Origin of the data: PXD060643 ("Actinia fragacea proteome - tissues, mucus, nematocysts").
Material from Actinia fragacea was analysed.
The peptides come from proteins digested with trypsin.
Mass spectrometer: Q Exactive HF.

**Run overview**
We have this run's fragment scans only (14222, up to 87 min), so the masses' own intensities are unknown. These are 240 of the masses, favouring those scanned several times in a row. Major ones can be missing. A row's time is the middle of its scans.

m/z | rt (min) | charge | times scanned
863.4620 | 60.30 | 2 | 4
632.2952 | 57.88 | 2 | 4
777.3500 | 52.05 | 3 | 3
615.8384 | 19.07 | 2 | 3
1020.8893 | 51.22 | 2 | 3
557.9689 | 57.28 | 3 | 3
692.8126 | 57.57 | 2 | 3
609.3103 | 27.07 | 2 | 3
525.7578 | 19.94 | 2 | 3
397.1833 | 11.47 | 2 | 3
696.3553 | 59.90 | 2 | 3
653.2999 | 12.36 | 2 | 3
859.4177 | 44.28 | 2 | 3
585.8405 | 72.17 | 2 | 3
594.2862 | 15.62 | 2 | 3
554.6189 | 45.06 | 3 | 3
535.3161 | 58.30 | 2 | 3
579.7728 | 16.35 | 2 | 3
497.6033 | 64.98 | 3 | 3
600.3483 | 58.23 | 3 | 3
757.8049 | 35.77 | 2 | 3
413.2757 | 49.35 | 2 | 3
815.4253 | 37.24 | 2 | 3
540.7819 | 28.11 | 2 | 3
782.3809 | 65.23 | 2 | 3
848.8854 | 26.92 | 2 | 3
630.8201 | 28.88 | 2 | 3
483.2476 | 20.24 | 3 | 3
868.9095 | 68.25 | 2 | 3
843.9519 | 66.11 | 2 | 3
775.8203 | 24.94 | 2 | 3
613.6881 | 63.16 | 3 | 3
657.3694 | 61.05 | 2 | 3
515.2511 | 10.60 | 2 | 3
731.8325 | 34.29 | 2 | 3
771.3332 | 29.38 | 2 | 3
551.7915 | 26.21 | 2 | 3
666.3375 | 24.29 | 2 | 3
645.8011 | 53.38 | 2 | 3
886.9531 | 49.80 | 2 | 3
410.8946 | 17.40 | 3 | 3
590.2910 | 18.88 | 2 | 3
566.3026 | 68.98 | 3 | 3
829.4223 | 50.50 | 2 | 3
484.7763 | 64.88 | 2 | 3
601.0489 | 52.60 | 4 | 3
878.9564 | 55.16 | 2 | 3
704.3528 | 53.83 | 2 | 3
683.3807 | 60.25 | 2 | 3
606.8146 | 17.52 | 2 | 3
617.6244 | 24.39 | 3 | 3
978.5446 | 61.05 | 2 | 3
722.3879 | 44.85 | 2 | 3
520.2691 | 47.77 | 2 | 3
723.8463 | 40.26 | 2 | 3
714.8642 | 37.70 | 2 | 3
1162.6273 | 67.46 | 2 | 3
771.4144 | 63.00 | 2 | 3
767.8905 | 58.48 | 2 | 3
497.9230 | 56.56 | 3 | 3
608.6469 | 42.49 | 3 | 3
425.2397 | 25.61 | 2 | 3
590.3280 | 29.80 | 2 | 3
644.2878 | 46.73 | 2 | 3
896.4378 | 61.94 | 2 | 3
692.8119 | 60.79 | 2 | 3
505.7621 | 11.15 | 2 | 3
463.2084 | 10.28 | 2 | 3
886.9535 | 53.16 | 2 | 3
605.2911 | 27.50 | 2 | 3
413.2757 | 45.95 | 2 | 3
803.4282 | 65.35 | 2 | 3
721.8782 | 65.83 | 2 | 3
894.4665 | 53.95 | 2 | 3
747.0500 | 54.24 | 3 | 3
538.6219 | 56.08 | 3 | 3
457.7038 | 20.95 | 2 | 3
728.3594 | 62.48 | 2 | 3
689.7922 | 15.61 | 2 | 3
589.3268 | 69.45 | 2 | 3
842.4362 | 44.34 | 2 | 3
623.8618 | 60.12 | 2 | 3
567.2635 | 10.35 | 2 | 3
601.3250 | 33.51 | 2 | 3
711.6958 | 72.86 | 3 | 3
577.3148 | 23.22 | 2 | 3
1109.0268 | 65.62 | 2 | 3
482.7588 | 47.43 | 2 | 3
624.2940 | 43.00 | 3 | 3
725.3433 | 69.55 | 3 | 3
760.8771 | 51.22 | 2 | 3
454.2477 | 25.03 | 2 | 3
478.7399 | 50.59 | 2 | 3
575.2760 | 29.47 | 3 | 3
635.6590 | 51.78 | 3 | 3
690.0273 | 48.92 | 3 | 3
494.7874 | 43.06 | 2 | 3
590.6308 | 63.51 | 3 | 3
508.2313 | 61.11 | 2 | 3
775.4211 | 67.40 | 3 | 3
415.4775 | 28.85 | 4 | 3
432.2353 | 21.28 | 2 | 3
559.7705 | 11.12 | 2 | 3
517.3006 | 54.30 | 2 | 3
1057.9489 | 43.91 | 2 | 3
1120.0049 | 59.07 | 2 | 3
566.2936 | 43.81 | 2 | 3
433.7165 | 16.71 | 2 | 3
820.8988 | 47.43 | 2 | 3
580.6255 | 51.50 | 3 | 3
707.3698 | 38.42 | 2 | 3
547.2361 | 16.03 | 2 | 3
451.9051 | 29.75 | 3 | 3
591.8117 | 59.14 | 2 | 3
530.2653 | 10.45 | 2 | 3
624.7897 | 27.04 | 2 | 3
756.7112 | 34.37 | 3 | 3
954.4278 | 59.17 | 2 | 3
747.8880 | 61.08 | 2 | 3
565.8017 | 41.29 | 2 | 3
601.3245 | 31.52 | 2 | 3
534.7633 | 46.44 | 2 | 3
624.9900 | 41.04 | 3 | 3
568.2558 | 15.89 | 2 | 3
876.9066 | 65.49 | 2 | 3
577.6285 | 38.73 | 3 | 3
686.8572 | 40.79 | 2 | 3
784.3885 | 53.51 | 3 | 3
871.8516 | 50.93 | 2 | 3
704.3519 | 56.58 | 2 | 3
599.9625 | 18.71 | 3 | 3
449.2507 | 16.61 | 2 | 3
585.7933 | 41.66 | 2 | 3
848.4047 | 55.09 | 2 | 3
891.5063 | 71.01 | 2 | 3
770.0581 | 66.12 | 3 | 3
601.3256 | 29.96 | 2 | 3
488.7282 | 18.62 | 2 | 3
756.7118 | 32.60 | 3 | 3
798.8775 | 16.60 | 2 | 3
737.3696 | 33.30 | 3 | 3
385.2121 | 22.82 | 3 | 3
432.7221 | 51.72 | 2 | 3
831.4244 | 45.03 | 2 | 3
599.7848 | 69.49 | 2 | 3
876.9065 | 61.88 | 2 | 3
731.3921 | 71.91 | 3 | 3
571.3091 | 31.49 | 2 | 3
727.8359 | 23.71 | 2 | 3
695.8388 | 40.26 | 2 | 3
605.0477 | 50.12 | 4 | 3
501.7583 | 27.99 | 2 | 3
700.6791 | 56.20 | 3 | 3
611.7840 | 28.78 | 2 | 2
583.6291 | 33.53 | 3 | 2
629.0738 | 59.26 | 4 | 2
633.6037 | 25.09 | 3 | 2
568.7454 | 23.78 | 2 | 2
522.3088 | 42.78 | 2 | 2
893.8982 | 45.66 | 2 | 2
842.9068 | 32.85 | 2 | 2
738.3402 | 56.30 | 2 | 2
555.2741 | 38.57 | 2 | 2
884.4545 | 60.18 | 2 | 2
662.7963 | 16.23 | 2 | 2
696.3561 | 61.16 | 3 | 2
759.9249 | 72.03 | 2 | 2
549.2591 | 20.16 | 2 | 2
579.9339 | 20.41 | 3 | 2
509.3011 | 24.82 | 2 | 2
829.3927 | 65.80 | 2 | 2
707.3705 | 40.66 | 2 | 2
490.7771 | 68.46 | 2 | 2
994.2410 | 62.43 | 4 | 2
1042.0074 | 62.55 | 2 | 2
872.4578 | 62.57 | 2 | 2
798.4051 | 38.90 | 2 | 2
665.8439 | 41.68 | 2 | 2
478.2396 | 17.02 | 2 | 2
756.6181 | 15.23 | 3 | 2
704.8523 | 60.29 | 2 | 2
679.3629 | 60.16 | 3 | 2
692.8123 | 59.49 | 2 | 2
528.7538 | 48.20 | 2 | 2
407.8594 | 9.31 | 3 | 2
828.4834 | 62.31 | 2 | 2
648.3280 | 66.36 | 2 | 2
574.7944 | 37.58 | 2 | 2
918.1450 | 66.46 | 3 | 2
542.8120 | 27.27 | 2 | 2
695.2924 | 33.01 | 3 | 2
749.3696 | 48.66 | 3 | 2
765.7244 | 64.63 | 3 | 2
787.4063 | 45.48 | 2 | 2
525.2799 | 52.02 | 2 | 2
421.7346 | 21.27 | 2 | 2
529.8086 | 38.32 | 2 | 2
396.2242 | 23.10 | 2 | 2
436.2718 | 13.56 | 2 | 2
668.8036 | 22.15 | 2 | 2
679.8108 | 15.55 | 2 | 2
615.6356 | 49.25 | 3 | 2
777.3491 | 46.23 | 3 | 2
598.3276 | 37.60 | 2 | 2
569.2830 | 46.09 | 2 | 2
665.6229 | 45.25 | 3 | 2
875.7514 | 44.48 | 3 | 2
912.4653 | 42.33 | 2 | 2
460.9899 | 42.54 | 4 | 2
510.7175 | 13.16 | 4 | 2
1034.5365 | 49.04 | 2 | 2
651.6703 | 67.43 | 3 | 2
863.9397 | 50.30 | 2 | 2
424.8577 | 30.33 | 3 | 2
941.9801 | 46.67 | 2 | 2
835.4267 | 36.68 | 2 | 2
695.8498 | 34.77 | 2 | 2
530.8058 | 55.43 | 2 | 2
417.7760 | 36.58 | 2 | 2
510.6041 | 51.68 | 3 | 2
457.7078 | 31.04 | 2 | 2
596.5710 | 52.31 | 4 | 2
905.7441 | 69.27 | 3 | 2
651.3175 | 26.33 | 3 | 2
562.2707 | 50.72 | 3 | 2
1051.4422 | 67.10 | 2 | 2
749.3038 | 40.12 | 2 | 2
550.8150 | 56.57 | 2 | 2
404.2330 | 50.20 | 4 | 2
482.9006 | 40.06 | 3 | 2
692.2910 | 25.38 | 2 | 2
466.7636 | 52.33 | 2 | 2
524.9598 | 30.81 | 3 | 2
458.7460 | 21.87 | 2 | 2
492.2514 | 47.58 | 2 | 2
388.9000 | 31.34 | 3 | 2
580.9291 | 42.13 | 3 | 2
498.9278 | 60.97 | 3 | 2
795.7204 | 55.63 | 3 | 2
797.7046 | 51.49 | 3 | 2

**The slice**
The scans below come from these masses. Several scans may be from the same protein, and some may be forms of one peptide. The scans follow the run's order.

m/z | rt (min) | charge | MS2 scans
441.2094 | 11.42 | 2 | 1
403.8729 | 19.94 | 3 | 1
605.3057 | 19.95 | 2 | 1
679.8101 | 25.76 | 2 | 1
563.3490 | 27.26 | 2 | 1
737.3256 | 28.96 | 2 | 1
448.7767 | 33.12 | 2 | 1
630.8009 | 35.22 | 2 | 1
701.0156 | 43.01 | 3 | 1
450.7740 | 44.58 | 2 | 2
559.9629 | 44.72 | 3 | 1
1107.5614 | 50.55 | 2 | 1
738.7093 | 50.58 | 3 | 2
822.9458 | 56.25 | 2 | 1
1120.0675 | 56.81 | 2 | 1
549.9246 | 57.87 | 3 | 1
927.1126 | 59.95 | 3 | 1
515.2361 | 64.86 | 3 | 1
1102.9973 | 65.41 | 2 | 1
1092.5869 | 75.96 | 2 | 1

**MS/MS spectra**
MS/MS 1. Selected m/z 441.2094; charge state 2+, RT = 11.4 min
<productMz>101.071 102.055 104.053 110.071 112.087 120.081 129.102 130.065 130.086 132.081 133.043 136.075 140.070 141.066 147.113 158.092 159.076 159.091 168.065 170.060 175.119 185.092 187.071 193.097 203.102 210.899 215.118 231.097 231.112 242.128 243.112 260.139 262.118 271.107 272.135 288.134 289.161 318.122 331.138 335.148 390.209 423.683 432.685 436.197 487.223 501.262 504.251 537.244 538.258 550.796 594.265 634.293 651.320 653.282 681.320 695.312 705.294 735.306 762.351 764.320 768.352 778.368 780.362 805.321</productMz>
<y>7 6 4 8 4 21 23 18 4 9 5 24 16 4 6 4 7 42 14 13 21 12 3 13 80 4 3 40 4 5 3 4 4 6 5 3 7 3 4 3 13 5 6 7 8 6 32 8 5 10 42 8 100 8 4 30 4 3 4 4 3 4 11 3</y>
Best hit: TEFNTNR
Probability: 0.99
Other candidates: nothing close
From: EGF and laminin G domain-containing protein-like (LOC116295432, A0A6P8HRT5, Actinia tenebrosa)
Interpreted peaks:
102.055: imm. E
112.087: imm. R-NH3
120.081: imm. F
158.092: y1-NH3
175.119: y1
203.102: a2
231.097: b2
262.118: int FN
272.135: y2-NH3
289.161: y2
390.209: y3
487.223: y4-NH3
504.251: y4
634.293: y5-NH3
651.320: y5
762.351: y6-H2O
780.362: y6

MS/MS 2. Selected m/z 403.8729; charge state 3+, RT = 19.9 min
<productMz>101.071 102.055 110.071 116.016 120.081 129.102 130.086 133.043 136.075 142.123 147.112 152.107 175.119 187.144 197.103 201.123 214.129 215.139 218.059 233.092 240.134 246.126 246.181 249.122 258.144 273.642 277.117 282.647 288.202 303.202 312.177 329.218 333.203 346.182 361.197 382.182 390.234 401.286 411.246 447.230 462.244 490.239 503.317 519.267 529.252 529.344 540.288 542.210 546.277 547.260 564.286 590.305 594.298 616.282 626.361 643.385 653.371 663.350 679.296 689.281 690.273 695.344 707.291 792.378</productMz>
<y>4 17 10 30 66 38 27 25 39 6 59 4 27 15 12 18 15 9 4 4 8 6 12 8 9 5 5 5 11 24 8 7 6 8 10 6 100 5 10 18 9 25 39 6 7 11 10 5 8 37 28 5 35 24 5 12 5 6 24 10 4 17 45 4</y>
Best hit: GRFEGC[Carbamidomethyl]ISGVK
Probability: 0.99
Other candidates: nothing close
From: EGF and laminin G domain-containing protein-like (LOC116295432, A0A6P8HRT5, Actinia tenebrosa)
Interpreted peaks:
102.055: imm. E
120.081: imm. F
129.102: y1-H2O
130.086: y1-NH3
133.043: imm. C(cam)
147.112: y1
152.107: y3++
197.103: b2-NH3
201.123: int IS
214.129: b2
218.059: int GC[Carbamidomethyl]
240.134: int ISG-H2O
246.181: y2
249.122: int FE-CO
258.144: int ISG
277.117: int FE
303.202: y3
333.203: a3
361.197: b3
390.234: y4
462.244: a4
490.239: b4
503.317: y5
519.267: a5
529.252: b5-H2O
547.260: b5
663.350: y6
679.296: a6
689.281: b6-H2O
707.291: b6

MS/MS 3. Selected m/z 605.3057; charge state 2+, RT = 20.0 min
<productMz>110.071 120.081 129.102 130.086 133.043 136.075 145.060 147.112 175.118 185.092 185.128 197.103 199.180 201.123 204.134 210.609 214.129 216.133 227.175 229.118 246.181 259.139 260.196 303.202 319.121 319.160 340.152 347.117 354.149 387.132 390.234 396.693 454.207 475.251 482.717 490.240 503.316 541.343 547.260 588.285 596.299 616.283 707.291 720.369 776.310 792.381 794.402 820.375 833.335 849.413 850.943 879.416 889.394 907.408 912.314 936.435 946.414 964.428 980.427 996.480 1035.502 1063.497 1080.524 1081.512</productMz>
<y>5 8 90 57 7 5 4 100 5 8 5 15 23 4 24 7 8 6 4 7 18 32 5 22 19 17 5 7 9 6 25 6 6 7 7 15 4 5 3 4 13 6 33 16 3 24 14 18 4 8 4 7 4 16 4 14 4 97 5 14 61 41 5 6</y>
The same neutral mass as scan 2, in a different charge state and at about the same time. Shared peaks include that scan's b4, b5, b6, y1, y2, y3, y4 and y5.
Best hit: GRFEGC[Carbamidomethyl]ISGVK
Probability: 0.99
Other candidates: nothing close
From: EGF and laminin G domain-containing protein-like (LOC116295432, A0A6P8HRT5, Actinia tenebrosa)
Interpreted peaks:
120.081: imm. F
129.102: y1-H2O
130.086: y1-NH3
133.043: imm. C(cam)
145.060: int SG
147.112: y1
197.103: b2-NH3
201.123: int IS
214.129: b2
246.181: y2
303.202: y3
354.149: b6++
390.234: y4
454.207: b8++
482.717: b9++
490.240: b4
503.316: y5
547.260: b5
596.299: prec-H2O++
707.291: b6
720.369: y7
792.381: a7
820.375: b7
849.413: y8
879.416: a8
889.394: b8-H2O
907.408: b8
936.435: a9
946.414: b9-H2O
964.428: b9
996.480: y9
1035.502: a10
1063.497: b10

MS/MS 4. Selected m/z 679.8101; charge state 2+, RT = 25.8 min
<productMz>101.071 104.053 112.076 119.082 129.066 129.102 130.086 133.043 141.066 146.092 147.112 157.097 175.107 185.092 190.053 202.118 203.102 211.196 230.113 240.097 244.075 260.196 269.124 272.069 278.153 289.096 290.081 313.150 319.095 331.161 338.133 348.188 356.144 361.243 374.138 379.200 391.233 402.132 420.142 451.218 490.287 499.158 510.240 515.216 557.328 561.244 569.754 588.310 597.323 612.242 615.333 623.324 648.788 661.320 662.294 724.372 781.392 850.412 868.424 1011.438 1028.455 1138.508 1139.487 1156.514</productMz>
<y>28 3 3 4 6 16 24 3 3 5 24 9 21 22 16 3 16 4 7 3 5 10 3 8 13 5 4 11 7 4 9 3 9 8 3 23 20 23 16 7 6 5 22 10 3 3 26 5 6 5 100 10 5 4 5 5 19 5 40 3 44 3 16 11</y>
Best hit: TTQC[Carbamidomethyl]SGTIMTMK
Probability: 0.99
Other candidates: nothing close
From: EGF and laminin G domain-containing protein-like (LOC116295432, A0A6P8HRT5, Actinia tenebrosa)
Interpreted peaks:
101.071: imm. Q
104.053: imm. M
129.102: y1-H2O
130.086: y1-NH3
133.043: imm. C(cam)
147.112: y1
175.107: a2
185.092: b2-H2O
202.118: int TQ-CO
203.102: b2
230.113: int TQ
278.153: y2
289.096: int QC[Carbamidomethyl]
313.150: b3-H2O
331.161: b3
379.200: y3
510.240: y4
569.754: y10-H2O++
623.324: y5
724.372: y6
781.392: y7
850.412: y8-H2O
868.424: y8
1028.455: y9
1138.508: y10-H2O
1139.487: y10-NH3
1156.514: y10

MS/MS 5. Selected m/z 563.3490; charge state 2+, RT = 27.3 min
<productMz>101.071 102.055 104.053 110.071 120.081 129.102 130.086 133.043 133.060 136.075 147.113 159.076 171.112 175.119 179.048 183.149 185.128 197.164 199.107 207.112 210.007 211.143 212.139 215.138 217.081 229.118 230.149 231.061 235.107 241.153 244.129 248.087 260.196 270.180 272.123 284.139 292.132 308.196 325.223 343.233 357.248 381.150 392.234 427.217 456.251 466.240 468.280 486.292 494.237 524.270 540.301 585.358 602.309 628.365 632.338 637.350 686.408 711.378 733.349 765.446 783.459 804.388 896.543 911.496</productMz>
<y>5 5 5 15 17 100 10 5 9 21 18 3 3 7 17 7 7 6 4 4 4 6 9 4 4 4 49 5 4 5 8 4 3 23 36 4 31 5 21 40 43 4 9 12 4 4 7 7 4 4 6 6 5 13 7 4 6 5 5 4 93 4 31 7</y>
Best hit: TKLPTVEPIK
Probability: 0.99
Other candidates: nothing close
From: EGF and laminin G domain-containing protein-like (LOC116295432, A0A6P8HRT5, Actinia tenebrosa)
Interpreted peaks:
102.055: imm. E
129.102: y1-H2O
130.086: y1-NH3
147.113: y1
171.112: int PT-CO
183.149: int LP-CO
199.107: int PT
211.143: int LP
212.139: b2-H2O
229.118: int VE
230.149: b2
260.196: y2
325.223: b3-H2O
343.233: b3
357.248: y3
392.234: y7++
427.217: int PTVE
468.280: y4-H2O
486.292: y4
524.270: int PTVEP
585.358: y5
637.350: int PTVEPI
686.408: y6
765.446: y7-H2O
783.459: y7
896.543: y8

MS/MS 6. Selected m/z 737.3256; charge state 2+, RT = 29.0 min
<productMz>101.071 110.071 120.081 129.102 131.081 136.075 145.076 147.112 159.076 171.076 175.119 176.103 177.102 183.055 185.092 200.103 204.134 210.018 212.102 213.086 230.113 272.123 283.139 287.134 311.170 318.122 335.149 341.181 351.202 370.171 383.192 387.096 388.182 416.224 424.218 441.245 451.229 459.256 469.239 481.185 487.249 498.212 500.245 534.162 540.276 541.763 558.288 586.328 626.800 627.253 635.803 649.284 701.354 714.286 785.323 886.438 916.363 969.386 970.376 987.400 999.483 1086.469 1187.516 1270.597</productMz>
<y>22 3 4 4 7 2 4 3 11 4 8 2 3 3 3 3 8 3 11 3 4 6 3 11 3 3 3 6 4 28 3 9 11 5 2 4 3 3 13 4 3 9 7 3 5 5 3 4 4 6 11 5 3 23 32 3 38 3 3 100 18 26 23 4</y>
Best hit: SAQTVAMASEYC[Carbamidomethyl]R
Probability: 0.99
Other candidates: nothing close
From: EGF and laminin G domain-containing protein-like (LOC116295432, A0A6P8HRT5, Actinia tenebrosa)
Interpreted peaks:
101.071: imm. Q
131.081: a2
136.075: imm. Y
159.076: b2
175.119: y1
200.103: int AQ
212.102: int QT-H2O
230.113: int QT
287.134: b3
318.122: y2-NH3
335.149: y2
370.171: b4-H2O
388.182: b4
459.256: a5
469.239: b5-H2O
481.185: y3-NH3
487.249: b5
498.212: y3
540.276: b6-H2O
558.288: b6
627.253: y4
649.284: y11-H2O++
714.286: y5
785.323: y6
916.363: y7
969.386: y8-H2O
970.376: y8-NH3
987.400: y8
1086.469: y9
1187.516: y10

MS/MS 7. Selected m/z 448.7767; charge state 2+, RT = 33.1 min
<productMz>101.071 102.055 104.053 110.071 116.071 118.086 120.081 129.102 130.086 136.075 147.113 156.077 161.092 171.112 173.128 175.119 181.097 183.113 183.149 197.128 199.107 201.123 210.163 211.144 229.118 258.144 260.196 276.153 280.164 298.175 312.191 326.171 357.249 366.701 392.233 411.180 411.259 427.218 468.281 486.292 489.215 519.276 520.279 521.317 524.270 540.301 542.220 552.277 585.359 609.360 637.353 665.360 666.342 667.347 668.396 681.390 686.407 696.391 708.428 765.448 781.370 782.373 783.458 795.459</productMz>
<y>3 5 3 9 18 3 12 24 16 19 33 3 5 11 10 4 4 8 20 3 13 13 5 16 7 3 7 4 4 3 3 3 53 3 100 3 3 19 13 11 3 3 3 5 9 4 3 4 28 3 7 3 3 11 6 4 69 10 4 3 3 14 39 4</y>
Relative to scan 5, this peptide measures about 229.14 Da lighter. Recurring here: scan 5's y1, y2, y3, y4, y5, y6, y7 and y7++.
Best hit: LPTVEPIK
Probability: 0.99
Other candidates: nothing close
From: EGF and laminin G domain-containing protein-like (LOC116295432, A0A6P8HRT5, Actinia tenebrosa)
Interpreted peaks:
102.055: imm. E
129.102: y1-H2O
130.086: y1-NH3
147.113: y1
171.112: int PT-CO
173.128: int TV-CO
181.097: int PT-H2O
183.113: int TV-H2O
183.149: a2
199.107: int PT
201.123: int TV
211.144: b2
229.118: int VE
260.196: y2
280.164: int PTV-H2O
298.175: int PTV
312.191: b3
326.171: int VEP
357.249: y3
392.233: y7++
411.259: b4
427.218: int PTVE
468.281: y4-H2O
486.292: y4
524.270: int PTVEP
540.301: b5
585.359: y5
609.360: a6
637.353: b6
668.396: y6-H2O
686.407: y6
765.448: y7-H2O
783.458: y7

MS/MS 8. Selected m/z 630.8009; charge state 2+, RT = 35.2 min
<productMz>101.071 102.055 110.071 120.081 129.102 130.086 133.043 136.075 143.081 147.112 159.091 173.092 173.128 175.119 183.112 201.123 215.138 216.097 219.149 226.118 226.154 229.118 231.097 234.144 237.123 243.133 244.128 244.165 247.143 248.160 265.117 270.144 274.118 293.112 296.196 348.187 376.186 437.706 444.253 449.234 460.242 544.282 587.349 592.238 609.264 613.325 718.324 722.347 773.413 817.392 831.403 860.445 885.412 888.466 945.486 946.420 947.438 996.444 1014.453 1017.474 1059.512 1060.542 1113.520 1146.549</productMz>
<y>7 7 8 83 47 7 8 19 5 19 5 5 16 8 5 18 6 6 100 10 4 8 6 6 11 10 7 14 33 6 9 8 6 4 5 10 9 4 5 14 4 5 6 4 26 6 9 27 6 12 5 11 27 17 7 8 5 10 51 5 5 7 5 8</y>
Best hit: FVEYLC[Carbamidomethyl]TNSK
Probability: 0.99
Other candidates: nothing close
From: EGF and laminin G domain-containing protein-like (LOC116295432, A0A6P8HRT5, Actinia tenebrosa)
Interpreted peaks:
102.055: imm. E
120.081: imm. F
129.102: y1-H2O
130.086: y1-NH3
133.043: imm. C(cam)
136.075: imm. Y
147.112: y1
201.123: int VE-CO
216.097: int TN
219.149: a2
229.118: int VE
234.144: y2
247.143: b2
265.117: int EY-CO
293.112: int EY
348.187: y3
376.186: b3
449.234: y4
592.238: y5-NH3
609.264: y5
722.347: y6
885.412: y7
996.444: y8-H2O
1014.453: y8
1113.520: y9

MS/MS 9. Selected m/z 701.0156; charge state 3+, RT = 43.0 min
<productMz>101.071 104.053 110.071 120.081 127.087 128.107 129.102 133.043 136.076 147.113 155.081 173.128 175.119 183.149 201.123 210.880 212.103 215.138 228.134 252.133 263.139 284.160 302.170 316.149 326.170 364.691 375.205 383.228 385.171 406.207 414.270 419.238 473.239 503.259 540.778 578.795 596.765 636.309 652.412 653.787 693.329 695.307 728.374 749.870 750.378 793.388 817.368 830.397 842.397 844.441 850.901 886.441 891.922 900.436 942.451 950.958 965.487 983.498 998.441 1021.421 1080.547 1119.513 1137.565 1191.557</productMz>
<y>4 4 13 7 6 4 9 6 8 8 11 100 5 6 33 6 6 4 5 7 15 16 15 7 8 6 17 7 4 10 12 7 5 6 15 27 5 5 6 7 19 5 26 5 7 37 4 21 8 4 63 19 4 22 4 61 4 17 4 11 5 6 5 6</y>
Best hit: SITVDSINDNRPPGSEFPR
Probability: 0.99
Other candidates: nothing close
From: EGF and laminin G domain-containing protein-like (LOC116295432, A0A6P8HRT5, Actinia tenebrosa)
Interpreted peaks:
120.081: imm. F
127.087: int PG-CO
155.081: int PG
173.128: a2
175.119: y1
201.123: b2
215.138: int IT
228.134: int IN
252.133: int PPG
284.160: b3-H2O
302.170: b3
316.149: int TVD
383.228: b4-H2O
419.238: y3
578.795: y10++
636.309: y11++
693.329: y12++
749.870: y13++
750.378: y13++ isotope
793.388: y14++
850.901: y15++
886.441: y8
891.922: y16-NH3++
900.436: y16++
942.451: y17-NH3++
950.958: y17++

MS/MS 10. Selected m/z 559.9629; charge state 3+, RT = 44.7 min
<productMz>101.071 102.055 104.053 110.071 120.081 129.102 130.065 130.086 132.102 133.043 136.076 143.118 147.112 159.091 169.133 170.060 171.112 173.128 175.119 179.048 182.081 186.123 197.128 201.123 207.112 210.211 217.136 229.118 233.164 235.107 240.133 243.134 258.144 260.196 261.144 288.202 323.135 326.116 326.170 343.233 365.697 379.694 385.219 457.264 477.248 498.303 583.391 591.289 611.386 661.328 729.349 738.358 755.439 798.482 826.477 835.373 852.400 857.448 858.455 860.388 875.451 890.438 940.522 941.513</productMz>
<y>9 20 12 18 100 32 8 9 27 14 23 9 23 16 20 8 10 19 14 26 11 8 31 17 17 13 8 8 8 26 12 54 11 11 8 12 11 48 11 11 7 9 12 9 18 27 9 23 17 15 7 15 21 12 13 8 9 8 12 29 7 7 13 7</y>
Best hit: LRDIISGANFNGC[Carbamidomethyl]LK
Probability: 0.99
Other candidates: nothing close
From: EGF and laminin G domain-containing protein-like (LOC116295432, A0A6P8HRT5, Actinia tenebrosa)
Interpreted peaks:
120.081: imm. F
129.102: y1-H2O
130.086: y1-NH3
133.043: imm. C(cam)
147.112: y1
240.133: int ISG-H2O
258.144: int ISG
260.196: y2
385.219: b3
477.248: y4
498.303: b4
583.391: a5
591.289: y5
611.386: b5
738.358: y6
755.439: b7
798.482: a8
826.477: b8
835.373: y7-NH3
852.400: y7
940.522: b9

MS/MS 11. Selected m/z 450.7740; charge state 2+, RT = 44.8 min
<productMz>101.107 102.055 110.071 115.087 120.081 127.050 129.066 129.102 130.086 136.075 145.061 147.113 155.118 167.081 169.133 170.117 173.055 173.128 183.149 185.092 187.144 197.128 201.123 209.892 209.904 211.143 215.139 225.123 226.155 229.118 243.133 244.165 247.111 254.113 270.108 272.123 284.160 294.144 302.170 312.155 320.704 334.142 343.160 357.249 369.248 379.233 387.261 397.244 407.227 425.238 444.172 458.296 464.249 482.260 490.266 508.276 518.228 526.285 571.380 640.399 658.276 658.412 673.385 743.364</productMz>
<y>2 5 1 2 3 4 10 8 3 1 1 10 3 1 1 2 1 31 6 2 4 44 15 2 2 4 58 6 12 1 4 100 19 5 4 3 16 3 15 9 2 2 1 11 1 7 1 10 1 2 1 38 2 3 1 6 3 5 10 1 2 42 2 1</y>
Best hit: EISITLPK
Probability: 0.99
Other candidates: nothing close
From: EGF and laminin G domain-containing protein-like (LOC116295432, A0A6P8HRT5, Actinia tenebrosa)
Interpreted peaks:
101.107: imm. K
102.055: a1
129.102: y1-H2O
130.086: y1-NH3
147.113: y1
173.128: int IS-CO
183.149: int LP-CO
201.123: int IS
211.143: int LP
215.139: a2
225.123: b2-H2O
226.155: y2-H2O
243.133: b2
244.165: y2
302.170: a3
312.155: b3-H2O
320.704: y6-H2O++
357.249: y3
425.238: b4-H2O
458.296: y4
526.285: b5-H2O
571.380: y5
640.399: y6-H2O
658.412: y6

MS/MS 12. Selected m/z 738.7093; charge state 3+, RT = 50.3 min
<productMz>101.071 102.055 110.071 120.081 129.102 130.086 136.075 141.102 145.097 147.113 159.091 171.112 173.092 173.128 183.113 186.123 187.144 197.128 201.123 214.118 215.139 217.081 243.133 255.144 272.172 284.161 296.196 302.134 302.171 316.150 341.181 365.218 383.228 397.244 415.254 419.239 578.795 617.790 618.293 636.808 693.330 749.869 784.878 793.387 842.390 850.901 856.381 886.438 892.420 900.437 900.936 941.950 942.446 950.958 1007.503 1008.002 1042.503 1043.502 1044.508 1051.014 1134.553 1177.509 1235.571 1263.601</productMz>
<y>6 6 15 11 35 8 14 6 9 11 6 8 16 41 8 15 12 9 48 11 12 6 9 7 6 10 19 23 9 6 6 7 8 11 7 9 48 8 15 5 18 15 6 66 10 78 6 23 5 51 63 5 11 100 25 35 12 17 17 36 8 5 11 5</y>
Relative to scan 9, this peptide measures about 113.08 Da heavier. Shared peaks include that scan's y8, y10++, y12++, y13++, y14++, y15++, y16++ and y17++. Shifted by that mass: that scan's b3 to 415.254 (b4 here).
Best hit: ISITVDSINDNRPPGSEFPR
Probability: 0.99
Other candidates: nothing close
From: EGF and laminin G domain-containing protein-like (LOC116295432, A0A6P8HRT5, Actinia tenebrosa)
Interpreted peaks:
102.055: imm. E
120.081: imm. F
173.128: a2
183.113: b2-H2O
187.144: int IT-CO
197.128: int IT-H2O
201.123: b2
215.139: int IT
217.081: int SE
255.144: y2-NH3
272.172: y2
284.161: int SIT-H2O
296.196: b3-H2O
302.134: int VDS
302.171: int SIT
316.150: int TVD
397.244: b4-H2O
415.254: b4
419.239: y3
578.795: y10++
618.293: y5-NH3
693.330: y12++
749.869: y13++
784.878: y14-NH3++
793.387: y14++
842.390: y15-NH3++
850.901: y15++
886.438: y8
900.437: y16++
900.936: y16++ isotope
941.950: y17-H2O++
942.446: y17-NH3++
950.958: y17++
1007.503: y18++
1008.002: y18++ isotope
1042.503: y19-NH3++
1051.014: y19++

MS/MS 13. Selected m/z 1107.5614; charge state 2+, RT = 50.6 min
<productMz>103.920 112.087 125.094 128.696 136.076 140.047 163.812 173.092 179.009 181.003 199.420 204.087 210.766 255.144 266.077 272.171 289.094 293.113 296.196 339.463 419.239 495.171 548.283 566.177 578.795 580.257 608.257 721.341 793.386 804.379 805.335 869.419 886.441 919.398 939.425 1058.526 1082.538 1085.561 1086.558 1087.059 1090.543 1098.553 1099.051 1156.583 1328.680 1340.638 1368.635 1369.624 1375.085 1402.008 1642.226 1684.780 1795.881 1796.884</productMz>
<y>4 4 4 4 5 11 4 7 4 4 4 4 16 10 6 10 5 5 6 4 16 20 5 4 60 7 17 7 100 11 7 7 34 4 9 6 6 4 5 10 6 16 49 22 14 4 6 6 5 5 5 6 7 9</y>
The same neutral mass as scan 12, at another charge and at about the same time. Recurring here: scan 12's y2, y3, y8, y10++ and y14++.
Best hit: ISITVDSINDNRPPGSEFPR
Probability: 0.90
Other candidates: nothing close
From: EGF and laminin G domain-containing protein-like (LOC116295432, A0A6P8HRT5, Actinia tenebrosa)
Interpreted peaks:
112.087: imm. R-NH3
255.144: y2-NH3
272.171: y2
296.196: b3-H2O
419.239: y3
548.283: y4
578.795: y10++
793.386: y14++
869.419: y8-NH3
886.441: y8
1058.526: b10
1098.553: prec-H2O++
1099.051: prec-NH3++
1156.583: y10
1328.680: b12
1368.635: y12-NH3
1795.881: b17
1796.884: b17 isotope

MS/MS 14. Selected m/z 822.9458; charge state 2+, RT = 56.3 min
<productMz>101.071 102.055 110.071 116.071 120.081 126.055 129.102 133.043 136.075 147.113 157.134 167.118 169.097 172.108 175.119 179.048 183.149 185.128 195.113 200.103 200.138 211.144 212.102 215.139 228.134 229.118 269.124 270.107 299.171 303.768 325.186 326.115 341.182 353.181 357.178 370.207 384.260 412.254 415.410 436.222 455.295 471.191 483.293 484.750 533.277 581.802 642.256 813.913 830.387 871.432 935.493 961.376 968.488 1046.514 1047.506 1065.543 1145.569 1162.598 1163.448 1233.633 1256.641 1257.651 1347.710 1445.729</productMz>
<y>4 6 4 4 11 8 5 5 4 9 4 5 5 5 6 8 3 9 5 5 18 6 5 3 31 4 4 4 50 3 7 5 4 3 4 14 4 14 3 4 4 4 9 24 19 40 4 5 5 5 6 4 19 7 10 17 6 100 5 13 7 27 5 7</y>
Best hit: NIALAPPPPTNPWTR
Probability: 0.99
Other candidates: nothing close
From: La-related protein 1B-like (LOC116291868, A0A6P8HJB4, Actinia tenebrosa)
Interpreted peaks:
157.134: int IA-CO
167.118: int PP-CO
169.097: int AP
175.119: y1
185.128: int IA
195.113: int PP
200.138: a2
212.102: int NP
228.134: b2
299.171: b3
384.260: a4
412.254: b4
436.222: y7++
455.295: a5
483.293: b5
484.750: y8++
533.277: y9++
581.802: y10++
871.432: y7
968.488: y8
1065.543: y9
1145.569: y10-NH3
1162.598: y10
1233.633: y11

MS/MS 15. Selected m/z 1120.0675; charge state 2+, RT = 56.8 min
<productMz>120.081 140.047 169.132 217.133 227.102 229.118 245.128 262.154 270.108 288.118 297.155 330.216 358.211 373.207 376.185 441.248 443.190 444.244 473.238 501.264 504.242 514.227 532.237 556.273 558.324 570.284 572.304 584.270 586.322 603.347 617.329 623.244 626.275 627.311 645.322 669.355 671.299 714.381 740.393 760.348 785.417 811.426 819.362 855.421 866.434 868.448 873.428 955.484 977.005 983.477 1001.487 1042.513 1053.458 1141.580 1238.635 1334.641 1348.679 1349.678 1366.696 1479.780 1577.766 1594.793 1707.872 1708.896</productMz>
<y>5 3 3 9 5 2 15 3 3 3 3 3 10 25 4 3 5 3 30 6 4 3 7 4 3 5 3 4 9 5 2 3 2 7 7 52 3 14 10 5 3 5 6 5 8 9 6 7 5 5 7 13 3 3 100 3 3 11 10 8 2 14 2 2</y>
Best hit: ASEPFIDLQPISAGAAPAGAPEK at M+2
Probability: 0.80
Other candidates: ASEPFIDLQ[Deamidated]PISAGAAPAGAPEK at M+1 (0.10)
The extra dalton could be deamidation or an isotope peak.
From: EGF and laminin G domain-containing protein-like (LOC116295432, A0A6P8HRT5, Actinia tenebrosa)
Interpreted peaks under the best match:
120.081: imm. F
270.108: b3-H2O
288.118: b3
297.155: int GAAP
358.211: int PFI
373.207: y3
376.185: int FID
444.244: y4
473.238: int PFID
501.264: y5
504.242: a5
514.227: b5-H2O
532.237: b5
572.304: y6
586.322: int PFIDL
617.329: a6
627.311: b6-H2O
645.322: b6
669.355: y7
714.381: int PFIDLQ
740.393: y8
760.348: b7
811.426: y9
855.421: b8-H2O
868.448: y10
873.428: b8
983.477: b9-H2O
1001.487: b9

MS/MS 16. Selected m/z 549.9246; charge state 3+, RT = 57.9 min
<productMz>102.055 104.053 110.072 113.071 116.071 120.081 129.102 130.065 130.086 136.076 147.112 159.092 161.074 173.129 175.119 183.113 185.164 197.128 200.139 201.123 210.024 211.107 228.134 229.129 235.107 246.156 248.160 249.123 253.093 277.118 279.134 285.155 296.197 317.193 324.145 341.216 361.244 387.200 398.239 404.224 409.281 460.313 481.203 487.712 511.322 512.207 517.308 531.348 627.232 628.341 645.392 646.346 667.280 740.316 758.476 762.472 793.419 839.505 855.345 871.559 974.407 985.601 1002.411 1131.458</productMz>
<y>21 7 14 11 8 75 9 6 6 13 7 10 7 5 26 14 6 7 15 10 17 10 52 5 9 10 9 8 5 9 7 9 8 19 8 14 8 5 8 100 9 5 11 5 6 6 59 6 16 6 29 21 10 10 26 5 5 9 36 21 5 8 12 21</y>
Best hit: GMWHDIDFEISAAR
Probability: 0.99
Other candidates: nothing close
From: EGF and laminin G domain-containing protein-like (LOC116295432, A0A6P8HRT5, Actinia tenebrosa)
Interpreted peaks:
102.055: imm. E
104.053: imm. M
110.072: imm. H
120.081: imm. F
159.092: imm. W
161.074: a2
173.129: int IS-CO
175.119: y1
183.113: int IS-H2O
201.123: int IS
229.129: y2-NH3
246.156: y2
249.123: int FE-CO
253.093: int HD
277.118: int FE
317.193: y3
324.145: int WH
387.200: y4-NH3
404.224: y4
481.203: int HDID
512.207: b4
517.308: y5
627.232: b5
628.341: y6-H2O
646.346: y6
740.316: b6
793.419: y7
855.345: b7
1002.411: b8
1131.458: b9

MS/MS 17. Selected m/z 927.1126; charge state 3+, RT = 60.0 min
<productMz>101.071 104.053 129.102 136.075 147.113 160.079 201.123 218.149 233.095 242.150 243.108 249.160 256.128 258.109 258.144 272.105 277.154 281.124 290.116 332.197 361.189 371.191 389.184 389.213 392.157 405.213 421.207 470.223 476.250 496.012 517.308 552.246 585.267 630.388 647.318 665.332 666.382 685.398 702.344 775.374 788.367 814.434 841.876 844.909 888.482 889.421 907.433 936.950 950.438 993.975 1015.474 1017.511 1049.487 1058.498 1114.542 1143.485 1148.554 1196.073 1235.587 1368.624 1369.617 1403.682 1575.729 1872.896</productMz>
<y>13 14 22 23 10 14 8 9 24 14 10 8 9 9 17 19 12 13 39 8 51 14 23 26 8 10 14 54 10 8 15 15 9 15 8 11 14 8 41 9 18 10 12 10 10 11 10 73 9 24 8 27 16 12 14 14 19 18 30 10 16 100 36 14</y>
Best hit: MTGVYLQNPSLGDPASMEEELKGNAK
Probability: 0.99
Other candidates: nothing close
From: Cdc42-interacting protein 4 homolog (LOC116298273, A0A6P8IB18, Actinia tenebrosa)
Interpreted peaks:
101.071: imm. Q
104.053: imm. M
129.102: y1-H2O
136.075: imm. Y
147.113: y1
201.123: y2-NH3
218.149: y2
233.095: b2
242.150: int LQ
243.108: int QN
249.160: int YL-CO
256.128: int PAS
258.144: int TGV
272.105: b3-H2O
277.154: int YL
290.116: b3
361.189: a4
389.184: b4
389.213: y4
405.213: int YLQ
421.207: int TGVY
470.223: int PSLGD
517.308: y5
552.246: b5
630.388: y6
647.318: b6-H2O
665.332: b6
702.344: y13++
775.374: b7-H2O
788.367: y15++
844.909: y16++
888.482: y8
889.421: b8-H2O
907.433: b8
936.950: y18++
993.975: y19++
1017.511: y9
1049.487: y20-NH3++
1114.542: y21++
1148.554: y10
1196.073: b22++
1235.587: y11
1403.682: y13
1575.729: y15
1872.896: y18

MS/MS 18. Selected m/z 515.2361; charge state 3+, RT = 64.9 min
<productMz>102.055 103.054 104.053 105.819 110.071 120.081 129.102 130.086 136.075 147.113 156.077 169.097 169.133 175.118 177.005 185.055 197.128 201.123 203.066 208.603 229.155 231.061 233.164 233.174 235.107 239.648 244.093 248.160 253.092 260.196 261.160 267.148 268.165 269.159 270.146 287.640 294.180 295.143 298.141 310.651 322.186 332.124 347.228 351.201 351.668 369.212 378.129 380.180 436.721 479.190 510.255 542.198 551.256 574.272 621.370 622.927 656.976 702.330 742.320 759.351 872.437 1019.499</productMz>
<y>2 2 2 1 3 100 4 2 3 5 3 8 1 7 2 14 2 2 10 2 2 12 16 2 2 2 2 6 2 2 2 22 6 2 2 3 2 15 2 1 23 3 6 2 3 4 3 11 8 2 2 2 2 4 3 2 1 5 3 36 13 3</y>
Best hit: DDFFFIGGAHDFR
Probability: 0.99
Other candidates: nothing close
From: EGF and laminin G domain-containing protein-like (LOC116295432, A0A6P8HRT5, Actinia tenebrosa)
Interpreted peaks:
110.071: imm. H
120.081: imm. F
175.118: y1
203.066: a2
231.061: b2
233.164: int FI-CO
253.092: int HD
261.160: int FI
267.148: int FF-CO
287.640: y4++
295.143: int FF
322.186: y2
351.668: y6++
378.129: b3
380.180: y7++
436.721: y8++
510.255: y9++
574.272: y4
702.330: y6
742.320: y7-NH3
759.351: y7
872.437: y8
1019.499: y9

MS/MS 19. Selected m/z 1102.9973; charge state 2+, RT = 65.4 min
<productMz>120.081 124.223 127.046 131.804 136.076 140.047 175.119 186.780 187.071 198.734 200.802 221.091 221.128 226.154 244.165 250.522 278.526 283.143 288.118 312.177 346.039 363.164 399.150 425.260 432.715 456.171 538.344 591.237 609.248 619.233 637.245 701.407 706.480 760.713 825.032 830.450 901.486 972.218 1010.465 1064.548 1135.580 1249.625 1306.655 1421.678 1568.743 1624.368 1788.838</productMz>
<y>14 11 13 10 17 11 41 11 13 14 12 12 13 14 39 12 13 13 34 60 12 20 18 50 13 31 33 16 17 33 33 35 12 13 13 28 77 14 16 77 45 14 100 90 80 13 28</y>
Best hit: ADTEGYFDGNAYAEYLLHR
Probability: 0.99
Other candidates: nothing close
From: EGF and laminin G domain-containing protein-like (LOC116295432, A0A6P8HRT5, Actinia tenebrosa)
Interpreted peaks:
120.081: imm. F
136.076: imm. Y
175.119: y1
187.071: b2
221.091: int GY
288.118: b3
312.177: y2
399.150: b4-H2O
425.260: y3
456.171: b5-H2O
538.344: y4
609.248: a6
619.233: b6-H2O
637.245: b6
701.407: y5
830.450: y6
901.486: y7
1064.548: y8
1135.580: y9
1249.625: y10
1306.655: y11
1421.678: y12
1568.743: y13
1788.838: y15

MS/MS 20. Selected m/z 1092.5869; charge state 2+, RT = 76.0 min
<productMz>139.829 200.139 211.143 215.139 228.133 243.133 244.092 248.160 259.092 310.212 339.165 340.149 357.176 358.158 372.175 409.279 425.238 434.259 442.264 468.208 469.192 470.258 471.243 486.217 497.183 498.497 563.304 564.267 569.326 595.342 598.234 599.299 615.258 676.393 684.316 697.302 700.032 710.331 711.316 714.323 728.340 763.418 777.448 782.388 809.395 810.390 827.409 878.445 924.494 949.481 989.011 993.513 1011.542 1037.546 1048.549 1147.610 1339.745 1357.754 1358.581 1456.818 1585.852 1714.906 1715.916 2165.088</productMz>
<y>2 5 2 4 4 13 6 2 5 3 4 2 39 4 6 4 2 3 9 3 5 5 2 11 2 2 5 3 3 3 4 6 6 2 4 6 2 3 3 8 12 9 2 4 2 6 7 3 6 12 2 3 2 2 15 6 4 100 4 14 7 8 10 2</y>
Best hit: IENIEEVPLVVADSIESVTK
Probability: 0.99
Other candidates: nothing close
From: 60S ribosomal protein L4-like (LOC116300912, A0A6P8IGA8, Actinia tenebrosa)
Interpreted peaks:
200.139: int NI-CO
211.143: int PL
215.139: a2
228.133: int NI
243.133: b2
244.092: int EN
248.160: y2
259.092: int EE
310.212: int VPL
339.165: b3-H2O
340.149: b3-NH3
357.176: b3
358.158: int EEV
372.175: int IEE
409.279: int VPLV
434.259: y4
442.264: a4
470.258: b4
471.243: int IEEV
486.217: int ENIE
563.304: y5
595.342: int PLVVAD
599.299: b5
676.393: y6
710.331: b6-H2O
711.316: b6-NH3
728.340: b6
763.418: y7
809.395: b7-H2O
810.390: b7-NH3
827.409: b7
878.445: y8
949.481: y9
1037.546: b9
1048.549: y10
1147.610: y11
1339.745: y13-H2O
1357.754: y13
1456.818: y14
1585.852: y15
1714.906: y16
1715.916: y16 isotope

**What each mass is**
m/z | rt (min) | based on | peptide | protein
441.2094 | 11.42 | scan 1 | TEFNTNR | EGF and laminin G domain-containing protein-like (A0A6P8HRT5)
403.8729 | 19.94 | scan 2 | GRFEGC[Carbamidomethyl]ISGVK | EGF and laminin G domain-containing protein-like (A0A6P8HRT5)
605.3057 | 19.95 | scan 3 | GRFEGC[Carbamidomethyl]ISGVK | EGF and laminin G domain-containing protein-like (A0A6P8HRT5)
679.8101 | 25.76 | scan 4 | TTQC[Carbamidomethyl]SGTIMTMK | EGF and laminin G domain-containing protein-like (A0A6P8HRT5)
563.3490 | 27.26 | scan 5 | TKLPTVEPIK | EGF and laminin G domain-containing protein-like (A0A6P8HRT5)
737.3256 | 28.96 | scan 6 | SAQTVAMASEYC[Carbamidomethyl]R | EGF and laminin G domain-containing protein-like (A0A6P8HRT5)
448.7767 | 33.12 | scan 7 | LPTVEPIK | EGF and laminin G domain-containing protein-like (A0A6P8HRT5)
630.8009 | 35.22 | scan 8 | FVEYLC[Carbamidomethyl]TNSK | EGF and laminin G domain-containing protein-like (A0A6P8HRT5)
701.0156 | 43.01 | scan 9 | SITVDSINDNRPPGSEFPR | EGF and laminin G domain-containing protein-like (A0A6P8HRT5)
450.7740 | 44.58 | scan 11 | EISITLPK | EGF and laminin G domain-containing protein-like (A0A6P8HRT5)
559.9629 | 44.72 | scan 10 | LRDIISGANFNGC[Carbamidomethyl]LK | EGF and laminin G domain-containing protein-like (A0A6P8HRT5)
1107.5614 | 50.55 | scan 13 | ISITVDSINDNRPPGSEFPR | EGF and laminin G domain-containing protein-like (A0A6P8HRT5)
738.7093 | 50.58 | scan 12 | ISITVDSINDNRPPGSEFPR | EGF and laminin G domain-containing protein-like (A0A6P8HRT5)
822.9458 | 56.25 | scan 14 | NIALAPPPPTNPWTR | La-related protein 1B-like (A0A6P8HJB4)
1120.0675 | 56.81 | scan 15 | ASEPFIDLQPISAGAAPAGAPEK at M+2 (uncertain) | EGF and laminin G domain-containing protein-like (A0A6P8HRT5)
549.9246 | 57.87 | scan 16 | GMWHDIDFEISAAR | EGF and laminin G domain-containing protein-like (A0A6P8HRT5)
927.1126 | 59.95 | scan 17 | MTGVYLQNPSLGDPASMEEELKGNAK | Cdc42-interacting protein 4 homolog (A0A6P8IB18)
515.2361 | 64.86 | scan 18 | DDFFFIGGAHDFR | EGF and laminin G domain-containing protein-like (A0A6P8HRT5)
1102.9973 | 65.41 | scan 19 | ADTEGYFDGNAYAEYLLHR | EGF and laminin G domain-containing protein-like (A0A6P8HRT5)
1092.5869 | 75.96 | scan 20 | IENIEEVPLVVADSIESVTK | 60S ribosomal protein L4-like (A0A6P8IGA8)

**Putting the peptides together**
- Scans 1, 2, 3, 4, 5, 6, 7, 8, 9, 10, 11, 12, 13, 15, 16, 18 and 19: 15 peptides of EGF and laminin G domain-containing protein-like (LOC116295432, A0A6P8HRT5, Actinia tenebrosa). These scans cover residues 22-40, 153-165, 167-181, 301-334, 511-523, 525-534, 717-731, 889-900, 994-1004, 1013-1022 and 1130-1152 of its 1158 residues.